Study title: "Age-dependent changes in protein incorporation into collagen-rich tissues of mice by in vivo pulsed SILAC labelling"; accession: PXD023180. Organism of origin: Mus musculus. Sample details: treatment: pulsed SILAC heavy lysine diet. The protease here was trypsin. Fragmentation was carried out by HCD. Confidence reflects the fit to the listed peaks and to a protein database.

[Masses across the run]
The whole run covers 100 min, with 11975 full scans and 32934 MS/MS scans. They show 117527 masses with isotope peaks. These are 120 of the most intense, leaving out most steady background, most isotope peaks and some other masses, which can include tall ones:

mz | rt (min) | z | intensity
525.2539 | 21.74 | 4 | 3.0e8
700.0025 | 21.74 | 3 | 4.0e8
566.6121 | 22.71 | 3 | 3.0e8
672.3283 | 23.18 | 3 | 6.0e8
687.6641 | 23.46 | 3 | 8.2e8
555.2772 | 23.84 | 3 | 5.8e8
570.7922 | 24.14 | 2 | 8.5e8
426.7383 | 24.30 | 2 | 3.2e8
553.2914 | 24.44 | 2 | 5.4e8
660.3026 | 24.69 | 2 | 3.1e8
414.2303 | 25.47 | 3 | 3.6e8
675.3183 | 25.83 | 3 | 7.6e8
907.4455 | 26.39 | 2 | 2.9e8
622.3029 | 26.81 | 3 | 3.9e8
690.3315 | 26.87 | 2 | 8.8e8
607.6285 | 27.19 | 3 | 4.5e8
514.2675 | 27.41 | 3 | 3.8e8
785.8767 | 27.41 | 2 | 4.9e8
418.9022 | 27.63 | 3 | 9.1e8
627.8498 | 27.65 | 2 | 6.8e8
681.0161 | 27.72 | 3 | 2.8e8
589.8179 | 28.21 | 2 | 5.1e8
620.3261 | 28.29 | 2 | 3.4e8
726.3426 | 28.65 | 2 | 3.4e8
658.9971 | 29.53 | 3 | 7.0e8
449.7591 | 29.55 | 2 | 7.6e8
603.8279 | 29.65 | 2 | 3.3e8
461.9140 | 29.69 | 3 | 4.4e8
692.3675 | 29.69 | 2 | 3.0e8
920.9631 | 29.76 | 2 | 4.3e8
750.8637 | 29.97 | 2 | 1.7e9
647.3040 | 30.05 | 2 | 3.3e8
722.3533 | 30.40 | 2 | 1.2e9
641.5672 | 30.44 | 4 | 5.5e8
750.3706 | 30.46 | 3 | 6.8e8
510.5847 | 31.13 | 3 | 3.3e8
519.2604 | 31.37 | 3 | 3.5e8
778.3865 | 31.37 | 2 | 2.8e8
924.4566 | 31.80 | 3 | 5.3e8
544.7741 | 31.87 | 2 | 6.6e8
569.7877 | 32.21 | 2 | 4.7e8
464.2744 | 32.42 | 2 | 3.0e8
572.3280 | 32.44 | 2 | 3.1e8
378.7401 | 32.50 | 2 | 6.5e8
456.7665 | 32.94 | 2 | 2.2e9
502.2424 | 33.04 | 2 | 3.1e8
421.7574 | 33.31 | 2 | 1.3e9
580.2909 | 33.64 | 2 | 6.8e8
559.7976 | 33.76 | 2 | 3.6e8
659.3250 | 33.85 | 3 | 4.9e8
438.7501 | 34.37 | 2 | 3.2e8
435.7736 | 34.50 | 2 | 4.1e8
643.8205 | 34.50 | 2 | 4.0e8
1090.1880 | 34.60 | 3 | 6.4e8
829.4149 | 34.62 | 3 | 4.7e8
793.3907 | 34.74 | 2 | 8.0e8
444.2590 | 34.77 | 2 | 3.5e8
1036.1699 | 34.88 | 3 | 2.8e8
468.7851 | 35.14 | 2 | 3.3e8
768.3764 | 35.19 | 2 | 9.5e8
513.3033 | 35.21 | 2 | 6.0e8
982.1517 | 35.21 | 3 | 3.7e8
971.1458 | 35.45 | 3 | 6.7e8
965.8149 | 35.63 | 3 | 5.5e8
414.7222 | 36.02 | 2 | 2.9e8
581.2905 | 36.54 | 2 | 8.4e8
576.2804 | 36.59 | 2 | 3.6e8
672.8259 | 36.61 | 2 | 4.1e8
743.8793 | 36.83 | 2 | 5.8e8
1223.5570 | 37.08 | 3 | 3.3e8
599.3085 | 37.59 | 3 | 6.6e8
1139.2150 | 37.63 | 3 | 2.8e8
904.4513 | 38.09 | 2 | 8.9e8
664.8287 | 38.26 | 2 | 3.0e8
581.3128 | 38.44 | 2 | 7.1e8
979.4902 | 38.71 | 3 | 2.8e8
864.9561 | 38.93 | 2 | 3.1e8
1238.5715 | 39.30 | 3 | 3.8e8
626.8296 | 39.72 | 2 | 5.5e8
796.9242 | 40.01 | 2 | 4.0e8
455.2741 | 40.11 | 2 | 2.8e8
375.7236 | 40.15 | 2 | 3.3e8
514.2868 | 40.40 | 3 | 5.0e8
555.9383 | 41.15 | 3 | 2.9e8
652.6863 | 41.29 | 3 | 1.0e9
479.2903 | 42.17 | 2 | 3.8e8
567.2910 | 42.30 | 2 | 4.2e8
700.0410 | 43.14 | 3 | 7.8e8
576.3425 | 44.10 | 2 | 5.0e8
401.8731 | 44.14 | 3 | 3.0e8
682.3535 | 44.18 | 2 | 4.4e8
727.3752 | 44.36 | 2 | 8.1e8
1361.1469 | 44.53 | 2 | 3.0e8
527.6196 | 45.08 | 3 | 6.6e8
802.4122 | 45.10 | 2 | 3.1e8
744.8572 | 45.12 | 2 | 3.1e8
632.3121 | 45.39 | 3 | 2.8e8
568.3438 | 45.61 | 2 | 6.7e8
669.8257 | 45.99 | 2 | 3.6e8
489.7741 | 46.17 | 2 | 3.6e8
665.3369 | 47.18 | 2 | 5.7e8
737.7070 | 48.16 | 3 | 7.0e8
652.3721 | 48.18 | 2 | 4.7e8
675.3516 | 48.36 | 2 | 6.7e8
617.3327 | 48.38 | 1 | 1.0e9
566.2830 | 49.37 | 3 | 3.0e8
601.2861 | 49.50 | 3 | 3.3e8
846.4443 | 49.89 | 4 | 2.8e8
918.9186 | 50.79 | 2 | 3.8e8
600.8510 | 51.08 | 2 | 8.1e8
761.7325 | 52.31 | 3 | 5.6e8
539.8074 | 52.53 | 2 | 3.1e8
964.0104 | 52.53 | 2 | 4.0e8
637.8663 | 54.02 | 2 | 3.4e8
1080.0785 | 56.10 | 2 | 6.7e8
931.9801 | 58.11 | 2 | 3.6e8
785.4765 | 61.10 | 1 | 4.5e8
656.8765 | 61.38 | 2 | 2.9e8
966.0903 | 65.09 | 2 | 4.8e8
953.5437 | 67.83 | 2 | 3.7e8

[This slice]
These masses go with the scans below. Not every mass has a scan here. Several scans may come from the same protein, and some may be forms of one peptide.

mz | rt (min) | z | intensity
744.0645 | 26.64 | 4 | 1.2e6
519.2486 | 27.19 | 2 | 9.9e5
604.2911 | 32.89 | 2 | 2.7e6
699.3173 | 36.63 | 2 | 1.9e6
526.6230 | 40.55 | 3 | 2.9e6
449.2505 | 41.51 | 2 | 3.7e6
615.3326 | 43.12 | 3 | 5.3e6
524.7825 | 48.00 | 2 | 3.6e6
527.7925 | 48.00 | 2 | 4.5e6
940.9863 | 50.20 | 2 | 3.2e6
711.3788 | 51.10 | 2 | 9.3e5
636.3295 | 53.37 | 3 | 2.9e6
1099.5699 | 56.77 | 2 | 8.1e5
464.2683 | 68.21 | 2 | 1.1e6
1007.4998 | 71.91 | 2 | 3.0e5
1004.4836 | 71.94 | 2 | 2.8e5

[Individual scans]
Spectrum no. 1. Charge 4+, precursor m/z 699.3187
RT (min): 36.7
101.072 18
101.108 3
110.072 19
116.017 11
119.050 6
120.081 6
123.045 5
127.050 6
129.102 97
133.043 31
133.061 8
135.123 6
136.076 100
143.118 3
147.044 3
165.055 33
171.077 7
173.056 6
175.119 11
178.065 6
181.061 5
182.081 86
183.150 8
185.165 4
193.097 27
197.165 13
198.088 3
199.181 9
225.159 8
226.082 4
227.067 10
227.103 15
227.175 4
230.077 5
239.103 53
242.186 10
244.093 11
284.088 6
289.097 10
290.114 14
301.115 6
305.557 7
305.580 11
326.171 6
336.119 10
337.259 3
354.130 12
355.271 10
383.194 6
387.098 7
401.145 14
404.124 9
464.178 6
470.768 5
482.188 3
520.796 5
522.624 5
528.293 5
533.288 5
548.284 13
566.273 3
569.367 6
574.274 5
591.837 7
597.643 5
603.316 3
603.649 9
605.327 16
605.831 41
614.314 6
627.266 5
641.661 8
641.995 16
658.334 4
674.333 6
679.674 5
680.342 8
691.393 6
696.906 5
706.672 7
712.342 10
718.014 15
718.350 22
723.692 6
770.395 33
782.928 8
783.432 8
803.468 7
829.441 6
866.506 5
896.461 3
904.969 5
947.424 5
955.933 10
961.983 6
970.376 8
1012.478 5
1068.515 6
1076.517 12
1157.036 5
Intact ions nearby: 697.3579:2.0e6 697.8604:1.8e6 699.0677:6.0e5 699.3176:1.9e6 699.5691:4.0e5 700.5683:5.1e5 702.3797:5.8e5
Marked peaks:
101.07 imm. Q
101.11 a1
110.07 imm. H
133.04 imm. C(cam)
136.08 imm. Y
182.08 y1
225.16 b2-17
239.10 y2
242.19 b2
301.12 int GDQ
336.12 y3-18
337.26 b3-18
354.13 y3
355.27 b3
383.19 int PIGD
404.12 int DC[Carbamidomethyl]Q
464.18 y4-18
470.77 b8^2
482.19 y4
569.37 b5
591.84 b10^2
603.32 b16^3
603.65 b16^3+i
641.66 b17^3
642.00 b17^3+i
679.67 b18^3
696.91 b12^2
718.01 b19^3
718.35 b19^3+i
782.93 b14^2
783.43 b14^2+i
803.47 b7
961.98 b17^2
1076.52 b19^2
Proposed peptide: KLIVDAYHNKPIGDQDDNDC[Carbamidomethyl]QDGY as its M+1 isotope, near certain
Source protein: Dentin matrix acidic phosphoprotein 1 (Dmp1, O55188)

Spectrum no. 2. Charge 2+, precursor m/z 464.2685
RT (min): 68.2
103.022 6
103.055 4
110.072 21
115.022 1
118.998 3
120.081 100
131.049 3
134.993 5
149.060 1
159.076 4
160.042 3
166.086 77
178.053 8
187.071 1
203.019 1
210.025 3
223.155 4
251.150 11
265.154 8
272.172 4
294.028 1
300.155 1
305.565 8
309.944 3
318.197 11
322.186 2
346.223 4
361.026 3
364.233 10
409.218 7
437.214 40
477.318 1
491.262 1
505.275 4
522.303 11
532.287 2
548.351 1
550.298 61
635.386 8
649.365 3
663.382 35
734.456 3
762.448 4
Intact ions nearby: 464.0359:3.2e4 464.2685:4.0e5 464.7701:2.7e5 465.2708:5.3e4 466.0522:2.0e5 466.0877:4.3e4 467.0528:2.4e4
Marked peaks:
110.07 imm. H
120.08 imm. F
159.08 a2
166.09 y1
187.07 b2
223.16 int LH-28
251.15 int LH
265.15 y2
300.16 b3
322.19 int ALH
364.23 int LHL
409.22 a4
437.21 b4
477.32 int LHLL
522.30 a5
532.29 b5-18
550.30 b5
635.39 a6
663.38 b6
734.46 a7
762.45 b7
Proposed peptide: DALHLLVF, near certain
Source protein: Integrin beta-5 (Itgb5, O70309)

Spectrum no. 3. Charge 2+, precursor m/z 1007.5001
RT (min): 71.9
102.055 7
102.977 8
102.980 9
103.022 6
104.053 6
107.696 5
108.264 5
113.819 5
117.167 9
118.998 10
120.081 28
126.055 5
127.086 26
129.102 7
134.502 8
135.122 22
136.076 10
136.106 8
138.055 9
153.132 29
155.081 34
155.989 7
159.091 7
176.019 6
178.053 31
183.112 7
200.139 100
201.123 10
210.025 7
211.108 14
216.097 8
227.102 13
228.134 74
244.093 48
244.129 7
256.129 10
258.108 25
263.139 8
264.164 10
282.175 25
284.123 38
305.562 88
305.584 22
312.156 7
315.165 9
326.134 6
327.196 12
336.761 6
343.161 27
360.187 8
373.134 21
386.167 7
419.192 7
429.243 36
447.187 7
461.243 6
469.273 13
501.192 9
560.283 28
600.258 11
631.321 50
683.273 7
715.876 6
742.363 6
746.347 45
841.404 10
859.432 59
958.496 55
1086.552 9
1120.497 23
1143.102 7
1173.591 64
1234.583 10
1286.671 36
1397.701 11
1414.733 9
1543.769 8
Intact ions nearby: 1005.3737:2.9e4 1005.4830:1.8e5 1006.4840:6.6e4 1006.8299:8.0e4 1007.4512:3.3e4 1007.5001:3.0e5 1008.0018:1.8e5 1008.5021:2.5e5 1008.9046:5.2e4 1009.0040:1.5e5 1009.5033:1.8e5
Marked peaks:
102.06 imm. E
104.05 imm. M
120.08 imm. F
135.12 y1-18
136.11 y1-17
153.13 y1
183.11 int LS-18
200.14 a2
201.12 int LS
211.11 b2-17
216.10 int SQ
228.13 b2
244.09 int DQ
258.11 int QE
264.16 y2-18
282.18 y2
315.17 a3
326.13 b3-17
343.16 b3
373.13 int DQE
386.17 int QEQ
429.24 y3
501.19 int DQEQ
560.28 y4
600.26 b5
631.32 y5
746.35 y6
841.40 b7
859.43 y7
958.50 y8
1086.55 y9
1173.59 y10
1286.67 y11
1397.70 y12-17
1414.73 y12
1543.77 y13
Proposed peptide: NLDQEQLSQVLDAMFEK[Label:13C(6)], near certain
Source protein: cAMP-dependent protein kinase type II-alpha regulatory subunit (Prkar2a, P12367)

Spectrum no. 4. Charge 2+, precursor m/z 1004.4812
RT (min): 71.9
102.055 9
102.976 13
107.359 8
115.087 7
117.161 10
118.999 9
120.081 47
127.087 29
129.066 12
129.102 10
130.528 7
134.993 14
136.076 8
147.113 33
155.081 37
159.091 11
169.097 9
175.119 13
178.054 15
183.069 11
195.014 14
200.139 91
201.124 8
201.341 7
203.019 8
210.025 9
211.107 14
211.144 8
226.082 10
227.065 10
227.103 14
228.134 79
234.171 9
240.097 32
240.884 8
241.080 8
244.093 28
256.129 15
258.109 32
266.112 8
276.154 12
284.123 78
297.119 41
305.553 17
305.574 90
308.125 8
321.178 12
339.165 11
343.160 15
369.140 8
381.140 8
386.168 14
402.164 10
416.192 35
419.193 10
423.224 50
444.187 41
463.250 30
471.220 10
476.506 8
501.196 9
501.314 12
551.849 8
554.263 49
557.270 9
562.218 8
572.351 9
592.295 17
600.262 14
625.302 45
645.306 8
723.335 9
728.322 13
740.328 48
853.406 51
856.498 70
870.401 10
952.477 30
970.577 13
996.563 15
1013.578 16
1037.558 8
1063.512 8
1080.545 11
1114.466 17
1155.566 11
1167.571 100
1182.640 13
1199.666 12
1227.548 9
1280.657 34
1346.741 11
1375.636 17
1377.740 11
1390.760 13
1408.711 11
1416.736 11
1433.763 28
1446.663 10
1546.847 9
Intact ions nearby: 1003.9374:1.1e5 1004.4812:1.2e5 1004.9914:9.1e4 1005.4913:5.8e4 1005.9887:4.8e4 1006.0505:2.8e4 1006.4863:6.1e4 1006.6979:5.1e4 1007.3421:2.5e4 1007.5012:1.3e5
Compared with scan 3, this peptide measures about 6.04 Da lighter. The peaks in common include scan 3's b2, b3 and b5. Moved by the same mass: that scan's y7 to 853.41, y8 to 952.48, y10 to 1167.57, y11 to 1280.66, y12 to 1408.71.
Marked peaks:
102.06 imm. E
120.08 imm. F
129.10 y1-18
147.11 y1
200.14 a2
211.11 b2-17
228.13 b2
276.15 y2
343.16 b3
386.17 int QEQ
423.22 y3
471.22 b4
501.20 int DQEQ
554.26 y4
600.26 b5
625.30 y5
728.32 b6
740.33 y6
853.41 y7
952.48 y8
1063.51 y9-17
1080.55 y9
1155.57 b10
1167.57 y10
1280.66 y11
1408.71 y12
Proposed peptide: NLDQEQLSQVLDAMFEK, very likely
Source protein: cAMP-dependent protein kinase type II-alpha regulatory subunit (Prkar2a, P12367)

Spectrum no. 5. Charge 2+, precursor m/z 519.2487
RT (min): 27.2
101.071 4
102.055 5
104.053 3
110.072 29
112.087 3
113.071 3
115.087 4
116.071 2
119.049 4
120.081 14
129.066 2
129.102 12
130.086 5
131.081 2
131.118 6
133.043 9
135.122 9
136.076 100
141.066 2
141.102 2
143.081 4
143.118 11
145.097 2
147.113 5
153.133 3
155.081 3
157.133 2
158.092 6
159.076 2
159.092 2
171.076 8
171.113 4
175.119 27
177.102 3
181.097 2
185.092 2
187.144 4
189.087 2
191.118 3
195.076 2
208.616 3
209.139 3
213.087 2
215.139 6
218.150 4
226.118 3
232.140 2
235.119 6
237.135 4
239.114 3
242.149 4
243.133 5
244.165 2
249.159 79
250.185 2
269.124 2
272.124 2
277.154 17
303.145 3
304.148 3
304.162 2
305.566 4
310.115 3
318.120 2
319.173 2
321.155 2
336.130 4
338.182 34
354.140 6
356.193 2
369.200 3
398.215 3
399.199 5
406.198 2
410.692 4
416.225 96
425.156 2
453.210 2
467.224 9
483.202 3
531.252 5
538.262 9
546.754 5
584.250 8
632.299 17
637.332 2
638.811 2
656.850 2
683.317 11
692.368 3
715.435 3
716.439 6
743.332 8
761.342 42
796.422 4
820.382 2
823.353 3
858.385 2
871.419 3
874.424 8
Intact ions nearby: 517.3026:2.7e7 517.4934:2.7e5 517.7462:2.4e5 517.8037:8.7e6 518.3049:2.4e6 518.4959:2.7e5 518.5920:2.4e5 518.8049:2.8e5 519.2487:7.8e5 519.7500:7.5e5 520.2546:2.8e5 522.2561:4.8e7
Marked peaks:
102.06 imm. E
112.09 imm. R-17
136.08 imm. Y
158.09 y1-17
175.12 y1
185.09 int PS
208.62 y4^2
213.09 int DP
215.14 int LE-28
232.14 y2
243.13 int LE
249.16 a2
277.15 b2
319.17 y3
398.22 y4-18
399.20 y4-17
406.20 b3
416.23 y4
531.25 y5
632.30 y6
743.33 y7-18
761.34 y7
874.42 y8
Proposed peptide: YLETDPSGR, near certain
Source protein: Scinderin (Scin, Q60604)

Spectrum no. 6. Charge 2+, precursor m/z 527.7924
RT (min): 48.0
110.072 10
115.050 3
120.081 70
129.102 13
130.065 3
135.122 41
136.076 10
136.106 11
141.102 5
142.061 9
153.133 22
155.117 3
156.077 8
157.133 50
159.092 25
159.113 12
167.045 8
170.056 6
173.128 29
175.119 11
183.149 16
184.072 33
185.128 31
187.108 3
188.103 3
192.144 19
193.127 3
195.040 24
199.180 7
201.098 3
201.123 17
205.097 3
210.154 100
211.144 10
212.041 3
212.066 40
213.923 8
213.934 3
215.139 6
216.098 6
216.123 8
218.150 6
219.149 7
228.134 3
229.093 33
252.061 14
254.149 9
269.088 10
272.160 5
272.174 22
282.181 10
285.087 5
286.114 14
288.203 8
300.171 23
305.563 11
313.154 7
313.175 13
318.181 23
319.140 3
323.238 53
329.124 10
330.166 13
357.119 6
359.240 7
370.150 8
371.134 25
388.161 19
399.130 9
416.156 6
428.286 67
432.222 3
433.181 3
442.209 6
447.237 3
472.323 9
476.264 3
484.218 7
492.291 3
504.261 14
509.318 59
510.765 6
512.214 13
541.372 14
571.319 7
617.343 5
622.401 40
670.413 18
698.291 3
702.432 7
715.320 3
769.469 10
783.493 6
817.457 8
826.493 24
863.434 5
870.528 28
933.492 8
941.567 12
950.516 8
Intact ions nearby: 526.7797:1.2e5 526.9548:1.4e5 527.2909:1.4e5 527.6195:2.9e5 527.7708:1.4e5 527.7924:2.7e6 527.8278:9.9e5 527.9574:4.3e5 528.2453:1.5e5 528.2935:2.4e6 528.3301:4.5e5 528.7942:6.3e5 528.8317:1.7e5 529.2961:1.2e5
Marked peaks:
120.08 imm. F
135.12 y1-18
136.11 y1-17
153.13 y1
159.09 imm. W
192.14 y2-18
193.13 y2-17
201.10 a2
210.15 y2
212.07 b2-17
229.09 b2
269.09 b3-17
286.11 b3
318.18 int GFI
319.14 int NGF
323.24 y3
416.16 b4-17
432.22 int NGFI
433.18 b4
447.24 int FIW
492.29 y4-17
504.26 int GFIW
509.32 y4
622.40 y5
715.32 b6-17
769.47 y6
826.49 y7
Proposed peptide: NNGFIWIGK[Label:13C(6)], near certain
Source protein: Scinderin (Scin, Q60604)

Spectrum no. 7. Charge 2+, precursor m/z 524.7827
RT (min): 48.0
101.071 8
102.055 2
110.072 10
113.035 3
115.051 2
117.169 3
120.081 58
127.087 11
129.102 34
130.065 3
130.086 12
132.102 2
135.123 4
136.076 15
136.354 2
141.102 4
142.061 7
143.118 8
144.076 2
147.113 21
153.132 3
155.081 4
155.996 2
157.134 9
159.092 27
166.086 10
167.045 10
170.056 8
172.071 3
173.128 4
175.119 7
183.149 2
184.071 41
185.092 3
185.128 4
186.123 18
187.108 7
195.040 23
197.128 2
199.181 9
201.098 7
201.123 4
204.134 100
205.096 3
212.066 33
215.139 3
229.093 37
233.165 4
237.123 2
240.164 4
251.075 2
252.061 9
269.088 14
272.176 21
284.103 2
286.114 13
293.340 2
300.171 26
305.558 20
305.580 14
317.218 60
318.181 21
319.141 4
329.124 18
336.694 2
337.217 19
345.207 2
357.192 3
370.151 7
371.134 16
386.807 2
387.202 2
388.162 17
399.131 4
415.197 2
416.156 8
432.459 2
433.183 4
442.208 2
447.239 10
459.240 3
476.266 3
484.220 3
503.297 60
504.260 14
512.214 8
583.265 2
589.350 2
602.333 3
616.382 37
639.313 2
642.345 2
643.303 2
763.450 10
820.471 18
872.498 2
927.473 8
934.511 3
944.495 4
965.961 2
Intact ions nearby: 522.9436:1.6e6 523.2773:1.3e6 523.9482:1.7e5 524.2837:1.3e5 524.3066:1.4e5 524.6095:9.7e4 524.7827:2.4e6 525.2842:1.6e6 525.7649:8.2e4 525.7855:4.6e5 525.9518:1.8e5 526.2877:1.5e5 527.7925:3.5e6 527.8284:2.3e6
Against scan 6, this peptide measures about 6.02 Da lighter. Recurring here: that scan's b2, b3 and b4. Moved by the same mass: that scan's y1 to 147.11, y2 to 204.13, y3 to 317.22, y4 to 503.30, y5 to 616.38.
Marked peaks:
120.08 imm. F
129.10 y1-18
130.09 y1-17
144.08 int NG-28
147.11 y1
159.09 imm. W
172.07 int NG
186.12 y2-18
187.11 y2-17
201.10 a2
204.13 y2
205.10 int GF
212.07 b2-17
229.09 b2
269.09 b3-17
272.18 int IW-28
286.11 b3
300.17 int IW
317.22 y3
318.18 int GFI
319.14 int NGF
357.19 int WIG
416.16 b4-17
433.18 b4
447.24 int FIW
503.30 y4
504.26 int GFIW
616.38 y5
763.45 y6
820.47 y7
934.51 y8
Proposed peptide: NNGFIWIGK, near certain
Source protein: Scinderin (Scin, Q60604)

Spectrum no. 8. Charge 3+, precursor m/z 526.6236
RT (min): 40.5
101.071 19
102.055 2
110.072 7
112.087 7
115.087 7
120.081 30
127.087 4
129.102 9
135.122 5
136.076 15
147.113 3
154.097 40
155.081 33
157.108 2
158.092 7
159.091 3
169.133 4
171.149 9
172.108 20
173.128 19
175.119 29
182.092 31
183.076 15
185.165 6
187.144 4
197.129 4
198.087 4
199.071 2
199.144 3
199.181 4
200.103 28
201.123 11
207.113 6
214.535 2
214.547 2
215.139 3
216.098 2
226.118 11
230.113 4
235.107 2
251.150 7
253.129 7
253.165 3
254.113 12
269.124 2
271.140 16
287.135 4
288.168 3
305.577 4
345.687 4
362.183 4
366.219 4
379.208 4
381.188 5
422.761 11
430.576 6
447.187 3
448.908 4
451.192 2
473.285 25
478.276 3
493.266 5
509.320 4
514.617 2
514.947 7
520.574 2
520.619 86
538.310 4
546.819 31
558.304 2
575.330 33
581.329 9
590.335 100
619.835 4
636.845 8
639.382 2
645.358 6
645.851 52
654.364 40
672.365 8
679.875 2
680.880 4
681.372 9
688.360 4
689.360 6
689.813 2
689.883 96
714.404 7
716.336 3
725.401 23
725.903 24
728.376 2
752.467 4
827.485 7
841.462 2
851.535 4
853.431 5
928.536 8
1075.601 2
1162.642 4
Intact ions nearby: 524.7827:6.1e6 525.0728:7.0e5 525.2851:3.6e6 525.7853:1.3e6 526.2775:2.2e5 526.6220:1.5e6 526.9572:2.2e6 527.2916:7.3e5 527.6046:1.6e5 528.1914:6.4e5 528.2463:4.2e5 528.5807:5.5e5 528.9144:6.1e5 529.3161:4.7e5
Marked peaks:
101.07 a1
112.09 imm. R-17
120.08 imm. F
157.11 y1-18
158.09 y1-17
169.13 int PV-28
172.11 a2
175.12 y1
182.09 b2-18
183.08 b2-17
187.14 int TL-28
197.13 int PV
198.09 int QS-18
200.10 b2
207.11 int SF-28
215.14 int TL
216.10 int QS
235.11 int SF
253.13 b3-18
254.11 b3-17
269.12 int AQS-18
271.14 b3
287.14 int AQS
288.17 y5^2
362.18 y3-17
366.22 y6^2
379.21 y3
381.19 b4-18
422.76 y7^2
473.29 y8^2
478.28 y4
493.27 b9-18^2
520.62 prec-18^3
538.31 y9-17^2
546.82 y9^2
558.30 y5-17
575.33 y5
581.33 y10-18^2
590.34 y10^2
619.84 b12-18^2
645.36 y11-18^2
645.85 y11-17^2
654.36 y11^2
680.88 y12-18^2
681.37 y12-17^2
689.88 y12^2
714.40 y6-17
716.34 b7-18
725.40 y13^2
725.90 y13^2+i
827.49 y7-17
928.54 y8-17
1075.60 y9-17
1162.64 y10-17
Proposed peptide: QAAQSFTLRPVGFR, near certain
Source protein: Integrin beta-5 (Itgb5, O70309)

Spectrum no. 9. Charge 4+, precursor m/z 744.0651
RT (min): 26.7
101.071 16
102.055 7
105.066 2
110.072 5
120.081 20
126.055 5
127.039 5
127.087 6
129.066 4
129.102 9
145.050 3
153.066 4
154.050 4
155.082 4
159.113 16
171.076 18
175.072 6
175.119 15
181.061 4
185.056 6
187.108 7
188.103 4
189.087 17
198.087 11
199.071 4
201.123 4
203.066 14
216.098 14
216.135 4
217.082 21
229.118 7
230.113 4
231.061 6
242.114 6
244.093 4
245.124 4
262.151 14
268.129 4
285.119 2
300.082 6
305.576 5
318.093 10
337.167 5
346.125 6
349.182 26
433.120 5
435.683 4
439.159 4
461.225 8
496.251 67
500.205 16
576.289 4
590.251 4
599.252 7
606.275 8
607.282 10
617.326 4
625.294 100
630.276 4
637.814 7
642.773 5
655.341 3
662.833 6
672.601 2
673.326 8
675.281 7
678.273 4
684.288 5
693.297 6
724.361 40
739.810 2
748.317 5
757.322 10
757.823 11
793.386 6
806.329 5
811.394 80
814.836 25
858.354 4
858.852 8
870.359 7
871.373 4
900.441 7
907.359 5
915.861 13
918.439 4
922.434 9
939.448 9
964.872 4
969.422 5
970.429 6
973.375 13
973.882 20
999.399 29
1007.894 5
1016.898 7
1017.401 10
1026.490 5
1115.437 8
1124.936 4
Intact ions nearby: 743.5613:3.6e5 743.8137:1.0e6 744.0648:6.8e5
Marked peaks:
101.07 imm. Q
102.06 imm. E
110.07 imm. H
120.08 imm. F
159.11 int SV-28
175.07 int SS
175.12 y1
185.06 int DS-18
187.11 int SV
188.10 int SQ-28
189.09 a2
198.09 int SQ-18
199.07 b2-18
201.12 int VE-28
203.07 int DS
216.10 int SQ
216.14 int SK
217.08 b2
229.12 int VE
230.11 int TQ
231.06 int DD
244.09 int QD
245.12 y2-17
262.15 y2
300.08 int DSD-18
318.09 int DSD
346.13 b3
349.18 y3
433.12 int DSDD
435.68 b8^2
439.16 int GDHE
461.23 y8-18^2
496.25 y4
500.21 b9^2
590.25 b11-18^2
599.25 b11^2
607.28 y5-18
625.29 y5
630.28 int PTSTQD
642.77 b12^2
678.27 b19^3
684.29 b13-18^2
693.30 b13^2
724.36 y6
748.32 b14-18^2
757.32 b14^2
757.82 b14^2+i
793.39 y7-18
806.33 b15-17^2
811.39 y7
814.84 b15^2
858.35 b16^2
858.85 b16^2+i
870.36 b8
907.36 b17-17^2
915.86 b17^2
922.43 y8-17
939.45 y8
964.87 b18-17^2
973.38 b18^2
973.88 b18^2+i
999.40 b9
1007.89 b19-18^2
1016.90 b19^2
1017.40 b19^2+i
1026.49 y9
1115.44 b21-18^2
Proposed peptide: SEESKGDHEPTSTQDSDDSQSVEFSSR as its M+2 isotope, near certain
Source protein: Dentin matrix acidic phosphoprotein 1 (Dmp1, O55188)

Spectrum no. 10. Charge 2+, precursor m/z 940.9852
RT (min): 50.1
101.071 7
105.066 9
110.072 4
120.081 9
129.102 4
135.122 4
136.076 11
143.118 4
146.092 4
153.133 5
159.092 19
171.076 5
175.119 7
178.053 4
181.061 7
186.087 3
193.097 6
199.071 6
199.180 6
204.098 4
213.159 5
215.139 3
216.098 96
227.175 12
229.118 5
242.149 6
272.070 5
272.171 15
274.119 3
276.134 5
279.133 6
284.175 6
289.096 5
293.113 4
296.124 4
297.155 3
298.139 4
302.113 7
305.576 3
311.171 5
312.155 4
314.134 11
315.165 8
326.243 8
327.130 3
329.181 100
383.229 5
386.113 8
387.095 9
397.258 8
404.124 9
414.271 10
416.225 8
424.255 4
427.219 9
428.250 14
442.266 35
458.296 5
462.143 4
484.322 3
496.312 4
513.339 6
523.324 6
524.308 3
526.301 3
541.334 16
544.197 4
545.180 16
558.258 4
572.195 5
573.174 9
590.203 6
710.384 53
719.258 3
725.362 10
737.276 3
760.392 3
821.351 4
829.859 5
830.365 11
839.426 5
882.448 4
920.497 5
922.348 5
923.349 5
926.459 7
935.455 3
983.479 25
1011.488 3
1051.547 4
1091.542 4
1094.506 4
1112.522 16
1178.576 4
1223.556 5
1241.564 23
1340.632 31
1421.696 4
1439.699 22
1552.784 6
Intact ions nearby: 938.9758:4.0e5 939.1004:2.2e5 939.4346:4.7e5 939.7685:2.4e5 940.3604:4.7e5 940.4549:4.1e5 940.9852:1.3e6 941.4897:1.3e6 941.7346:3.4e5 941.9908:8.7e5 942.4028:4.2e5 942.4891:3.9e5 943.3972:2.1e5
Marked peaks:
101.07 imm. Q
135.12 y1-18
153.13 y1
199.07 b2-17
199.18 int LI-28
213.16 int IV
216.10 b2
227.18 int LI
229.12 int VE
242.15 int QL
284.18 y2
296.12 int SEP-18
311.17 b3-18
312.16 b3-17
314.13 int SEP
326.24 int LIV
329.18 b3
397.26 y3
414.27 a4
424.26 b4-18
427.22 int PSEL
442.27 b4
513.34 a5
523.32 b5-18
524.31 b5-17
526.30 y4
541.33 b5
558.26 int PSELM
710.38 y6
839.43 y7
926.46 y8
983.48 y9
1094.51 y10-18
1112.52 y10
1223.56 y11-18
1241.56 y11
1340.63 y12
1421.70 y13-18
1439.70 y13
1552.78 y14
Proposed peptide: SQLIVVEEGSEPSELMK[Label:13C(6)], near certain
Source protein: Scinderin (Scin, Q60604)

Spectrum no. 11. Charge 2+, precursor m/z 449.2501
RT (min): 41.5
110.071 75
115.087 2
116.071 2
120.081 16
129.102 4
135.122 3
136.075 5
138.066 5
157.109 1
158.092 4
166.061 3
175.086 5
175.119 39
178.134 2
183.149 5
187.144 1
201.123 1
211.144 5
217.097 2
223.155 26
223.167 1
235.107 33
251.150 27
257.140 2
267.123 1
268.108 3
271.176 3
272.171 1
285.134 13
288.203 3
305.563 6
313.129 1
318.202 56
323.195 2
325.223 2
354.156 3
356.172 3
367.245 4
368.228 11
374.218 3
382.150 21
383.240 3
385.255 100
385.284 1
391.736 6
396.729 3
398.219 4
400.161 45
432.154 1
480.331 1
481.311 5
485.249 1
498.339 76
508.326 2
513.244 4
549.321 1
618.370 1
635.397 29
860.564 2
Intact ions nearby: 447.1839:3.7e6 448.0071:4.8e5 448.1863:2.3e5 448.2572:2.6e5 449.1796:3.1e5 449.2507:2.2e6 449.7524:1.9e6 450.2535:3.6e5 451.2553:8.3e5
Marked peaks:
110.07 imm. H
120.08 imm. F
157.11 y1-18
158.09 y1-17
175.12 y1
183.15 int LP-28
211.14 int LP
223.16 int HL-28
235.11 a2
251.15 int HL
257.14 int FH-28
271.18 y2-17
285.13 int FH
288.20 y2
318.20 y5^2
367.25 y3-18
368.23 y3-17
382.15 b3-18
385.26 y3
391.74 y6^2
398.22 int FHL
400.16 b3
480.33 y4-18
481.31 y4-17
485.25 a4
498.34 y4
513.24 b4
618.37 y5-17
635.40 y5
Proposed peptide: DFHLPLR, near certain
Source protein: Carboxypeptidase M (Cpm, Q80V42)

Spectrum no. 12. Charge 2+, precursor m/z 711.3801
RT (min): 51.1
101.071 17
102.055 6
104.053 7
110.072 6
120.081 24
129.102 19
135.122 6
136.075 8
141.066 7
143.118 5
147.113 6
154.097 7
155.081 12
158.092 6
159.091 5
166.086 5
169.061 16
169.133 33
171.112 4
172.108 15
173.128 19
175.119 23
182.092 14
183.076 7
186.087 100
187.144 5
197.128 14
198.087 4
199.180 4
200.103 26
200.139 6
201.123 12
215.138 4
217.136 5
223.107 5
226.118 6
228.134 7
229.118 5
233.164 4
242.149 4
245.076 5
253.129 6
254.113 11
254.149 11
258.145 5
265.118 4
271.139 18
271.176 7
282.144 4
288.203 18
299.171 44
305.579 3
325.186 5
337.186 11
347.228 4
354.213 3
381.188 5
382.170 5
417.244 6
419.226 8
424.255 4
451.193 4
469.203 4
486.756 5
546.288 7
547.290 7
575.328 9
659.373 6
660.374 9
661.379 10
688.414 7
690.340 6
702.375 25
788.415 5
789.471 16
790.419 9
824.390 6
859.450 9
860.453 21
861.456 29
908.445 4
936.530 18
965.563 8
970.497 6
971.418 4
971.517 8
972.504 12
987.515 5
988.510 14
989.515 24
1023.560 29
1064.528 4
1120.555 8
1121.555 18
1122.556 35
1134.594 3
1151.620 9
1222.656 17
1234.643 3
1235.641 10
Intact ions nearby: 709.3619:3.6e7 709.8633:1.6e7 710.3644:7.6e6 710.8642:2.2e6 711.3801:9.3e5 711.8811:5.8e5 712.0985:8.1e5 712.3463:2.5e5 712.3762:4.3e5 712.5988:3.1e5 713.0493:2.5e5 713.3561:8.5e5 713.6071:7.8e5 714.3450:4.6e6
Against scan 8, the neutral mass is about 156.10 Da lighter. Recurring here: scan 8's b2 and b3. Shifted by that mass: scan 8's y3 to 223.11 (y2 here), y5 to 419.23 (y4 here).
Marked peaks:
101.07 a1
120.08 imm. F
166.09 y1
172.11 a2
182.09 b2-18
183.08 b2-17
200.10 b2
223.11 y2
253.13 b3-18
254.11 b3-17
254.15 int PVG
271.14 b3
381.19 b4-18
382.17 b4-17
419.23 y4
469.20 b5-17
575.33 y5
688.41 y6
702.38 prec-18^2
936.53 y8
1023.56 y9
1134.59 y10-17
1151.62 y10
1222.66 y11
Proposed peptide: QAAQSFTLRPVGF, near certain
Source protein: Integrin beta-5 (Itgb5, O70309)

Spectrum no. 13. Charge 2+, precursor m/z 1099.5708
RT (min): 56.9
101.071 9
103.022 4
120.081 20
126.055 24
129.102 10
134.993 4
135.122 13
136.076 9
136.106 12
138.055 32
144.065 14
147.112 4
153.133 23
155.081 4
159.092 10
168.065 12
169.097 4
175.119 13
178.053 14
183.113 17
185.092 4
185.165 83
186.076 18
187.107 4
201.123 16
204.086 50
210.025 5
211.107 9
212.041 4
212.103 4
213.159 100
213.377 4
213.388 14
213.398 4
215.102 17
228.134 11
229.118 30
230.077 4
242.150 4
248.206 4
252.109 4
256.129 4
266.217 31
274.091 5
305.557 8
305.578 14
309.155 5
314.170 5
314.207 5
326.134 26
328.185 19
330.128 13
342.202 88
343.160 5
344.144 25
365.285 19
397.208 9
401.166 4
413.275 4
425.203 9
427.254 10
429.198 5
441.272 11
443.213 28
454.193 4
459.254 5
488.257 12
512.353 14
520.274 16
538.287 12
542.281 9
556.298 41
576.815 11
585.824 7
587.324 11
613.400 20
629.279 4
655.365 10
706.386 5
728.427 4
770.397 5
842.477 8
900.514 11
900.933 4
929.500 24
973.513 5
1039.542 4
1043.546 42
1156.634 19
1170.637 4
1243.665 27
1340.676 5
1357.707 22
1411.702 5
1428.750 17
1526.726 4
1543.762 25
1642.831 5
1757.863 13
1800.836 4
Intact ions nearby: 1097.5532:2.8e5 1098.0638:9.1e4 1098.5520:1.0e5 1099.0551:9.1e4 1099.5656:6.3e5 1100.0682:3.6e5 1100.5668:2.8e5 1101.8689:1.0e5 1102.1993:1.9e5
Marked peaks:
120.08 imm. F
135.12 y1-18
136.11 y1-17
153.13 y1
183.11 int SL-18
185.17 a2
187.11 int VD-28
201.12 int SL
211.11 int VE-18
213.16 b2
215.10 int VD
228.13 int LN
229.12 int VE
230.08 int ND
248.21 y2-18
266.22 y2
314.17 int VDV
314.21 a3
326.13 int EVD-18
328.19 int VEV
330.13 int DVD
342.20 b3
344.14 int EVD
365.29 y3
401.17 int DVDA
413.28 a4
429.20 int VDVD
441.27 b4
443.21 int VEVD
512.35 y4
538.29 b5-18
556.30 b5
613.40 y5
655.37 b6
728.43 y6
770.40 b7
842.48 y7
929.50 y8
1043.55 y9
1156.63 y10
1243.67 y11
1340.68 y12-17
1357.71 y12
1411.70 y13-17
1428.75 y13
1543.76 y14
1642.83 y15
1757.86 y16
Proposed peptide: IVEVDVDANSLNSNDTFVLK[Label:13C(6)], near certain
Source protein: Scinderin (Scin, Q60604)

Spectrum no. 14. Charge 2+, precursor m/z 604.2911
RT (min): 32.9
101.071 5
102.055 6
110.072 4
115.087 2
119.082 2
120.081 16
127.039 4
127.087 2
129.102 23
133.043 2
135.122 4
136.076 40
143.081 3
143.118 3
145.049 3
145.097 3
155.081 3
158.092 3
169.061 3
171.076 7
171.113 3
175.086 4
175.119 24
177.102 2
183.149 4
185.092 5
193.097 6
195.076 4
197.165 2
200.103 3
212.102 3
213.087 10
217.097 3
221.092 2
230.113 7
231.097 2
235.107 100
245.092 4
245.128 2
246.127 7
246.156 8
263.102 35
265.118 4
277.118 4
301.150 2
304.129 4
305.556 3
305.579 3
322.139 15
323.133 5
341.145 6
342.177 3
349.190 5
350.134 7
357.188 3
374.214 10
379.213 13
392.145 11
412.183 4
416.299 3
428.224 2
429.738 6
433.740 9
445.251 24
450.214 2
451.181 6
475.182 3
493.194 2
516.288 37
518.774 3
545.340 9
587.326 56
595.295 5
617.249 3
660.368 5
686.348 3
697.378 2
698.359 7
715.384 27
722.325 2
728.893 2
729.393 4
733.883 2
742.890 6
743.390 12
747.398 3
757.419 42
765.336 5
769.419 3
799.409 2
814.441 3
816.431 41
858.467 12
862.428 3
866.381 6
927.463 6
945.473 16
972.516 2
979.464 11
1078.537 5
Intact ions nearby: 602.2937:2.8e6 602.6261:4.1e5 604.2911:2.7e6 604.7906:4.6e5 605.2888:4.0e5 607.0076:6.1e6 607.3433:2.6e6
Marked peaks:
101.07 imm. Q
102.06 imm. E
115.09 int AA-28
120.08 imm. F
143.08 int AA
158.09 y1-17
175.12 y1
200.10 int QA
212.10 int TQ-18
213.09 int ET-18
230.11 int TQ
231.10 int ET
235.11 a2
245.09 b2-18
246.16 y2
263.10 b2
277.12 int FE
301.15 int TQA
342.18 int QAAA
357.19 y3-17
374.21 y3
392.15 b3
428.22 y4-17
445.25 y4
475.18 b4-18
493.19 b4
516.29 y5
587.33 y6
698.36 y7-17
715.38 y7
799.41 y8-17
816.43 y8
927.46 y9-18
945.47 y9
Proposed peptide: DFETQAAAQAR, near certain
Source protein: C-type lectin domain family 11 member A (Clec11a, O88200)

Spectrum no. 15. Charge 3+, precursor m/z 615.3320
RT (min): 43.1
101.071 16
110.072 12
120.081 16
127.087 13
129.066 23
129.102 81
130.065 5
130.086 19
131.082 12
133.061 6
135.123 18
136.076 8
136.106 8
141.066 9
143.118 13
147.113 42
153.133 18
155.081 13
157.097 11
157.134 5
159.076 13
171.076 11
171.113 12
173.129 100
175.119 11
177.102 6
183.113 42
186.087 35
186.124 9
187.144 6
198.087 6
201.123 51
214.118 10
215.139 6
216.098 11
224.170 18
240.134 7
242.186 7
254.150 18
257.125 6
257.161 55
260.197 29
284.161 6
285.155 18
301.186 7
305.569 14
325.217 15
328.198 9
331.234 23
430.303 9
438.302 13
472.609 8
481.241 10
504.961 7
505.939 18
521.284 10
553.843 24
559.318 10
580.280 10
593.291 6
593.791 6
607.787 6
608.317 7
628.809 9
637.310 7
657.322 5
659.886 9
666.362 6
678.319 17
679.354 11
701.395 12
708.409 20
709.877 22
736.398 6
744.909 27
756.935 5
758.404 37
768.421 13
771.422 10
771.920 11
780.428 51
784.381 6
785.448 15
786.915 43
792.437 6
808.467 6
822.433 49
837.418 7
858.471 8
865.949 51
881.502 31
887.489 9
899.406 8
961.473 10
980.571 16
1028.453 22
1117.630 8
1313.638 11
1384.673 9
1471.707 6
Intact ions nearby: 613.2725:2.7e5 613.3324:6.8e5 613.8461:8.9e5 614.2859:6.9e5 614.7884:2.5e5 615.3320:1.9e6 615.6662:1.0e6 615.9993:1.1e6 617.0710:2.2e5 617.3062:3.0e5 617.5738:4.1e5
Marked peaks:
101.07 a2
110.07 imm. H
129.07 b2
135.12 y1-18
136.11 y1-17
153.13 y1
186.09 b3
198.09 int ASG-18
214.12 int GGV
216.10 int ASG
224.17 y2
257.16 a4
285.16 b4
325.22 y3
438.30 y4
559.32 y10^2
701.40 y13^2
736.40 y14-17^2
744.91 y14^2
768.42 y7
771.42 y15-18^2
771.92 y15-17^2
780.43 y15^2
858.47 y17^2
881.50 y8
980.57 y9
1117.63 y10
Proposed peptide: AGGVASGLNHVLTNDLTAK[Label:13C(6)], very likely
Source protein: Scinderin (Scin, Q60604)

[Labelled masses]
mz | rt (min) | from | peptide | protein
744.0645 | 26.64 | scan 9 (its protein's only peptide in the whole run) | SEESKGDHEPTSTQDSDDSQSVEFSSR as its M+2 isotope | Dmp1 (rests on one peptide)
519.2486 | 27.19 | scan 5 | YLETDPSGR | Scin
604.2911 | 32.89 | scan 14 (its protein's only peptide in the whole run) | DFETQAAAQAR | Clec11a (rests on one peptide)
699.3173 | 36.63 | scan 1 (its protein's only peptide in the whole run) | KLIVDAYHNKPIGDQDDNDC[Carbamidomethyl]QDGY as its M+1 isotope | Dmp1 (rests on one peptide)
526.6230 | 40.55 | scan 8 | QAAQSFTLRPVGFR | Itgb5
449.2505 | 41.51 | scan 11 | DFHLPLR | Cpm
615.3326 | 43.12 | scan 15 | AGGVASGLNHVLTNDLTAK[Label:13C(6)] | Scin
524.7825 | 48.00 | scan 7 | NNGFIWIGK | Scin
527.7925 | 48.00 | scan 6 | NNGFIWIGK[Label:13C(6)] | Scin
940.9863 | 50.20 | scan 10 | SQLIVVEEGSEPSELMK[Label:13C(6)] | Scin
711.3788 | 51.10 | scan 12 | QAAQSFTLRPVGF | Itgb5
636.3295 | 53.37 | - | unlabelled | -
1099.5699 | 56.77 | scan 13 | IVEVDVDANSLNSNDTFVLK[Label:13C(6)] | Scin
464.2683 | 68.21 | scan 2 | DALHLLVF | Itgb5
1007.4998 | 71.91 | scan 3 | NLDQEQLSQVLDAMFEK[Label:13C(6)] | Prkar2a
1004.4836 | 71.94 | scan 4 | NLDQEQLSQVLDAMFEK | Prkar2a

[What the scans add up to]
- Scans 1 and 9: 2 peptides of Dentin matrix acidic phosphoprotein 1 (Dmp1, O55188). These scans cover residues 234-260 and 480-503 of its 503 residues.
- Scans 2, 8 and 12: 3 peptides of Integrin beta-5 (Itgb5, O70309). These scans cover residues 268-275 and 437-450 of its 798 residues.
- Scans 5, 6, 7, 10, 13 and 15: 5 peptides of Scinderin (Scin, Q60604). These scans cover residues 119-137, 206-222, 525-544, 548-556 and 677-685 of its 715 residues.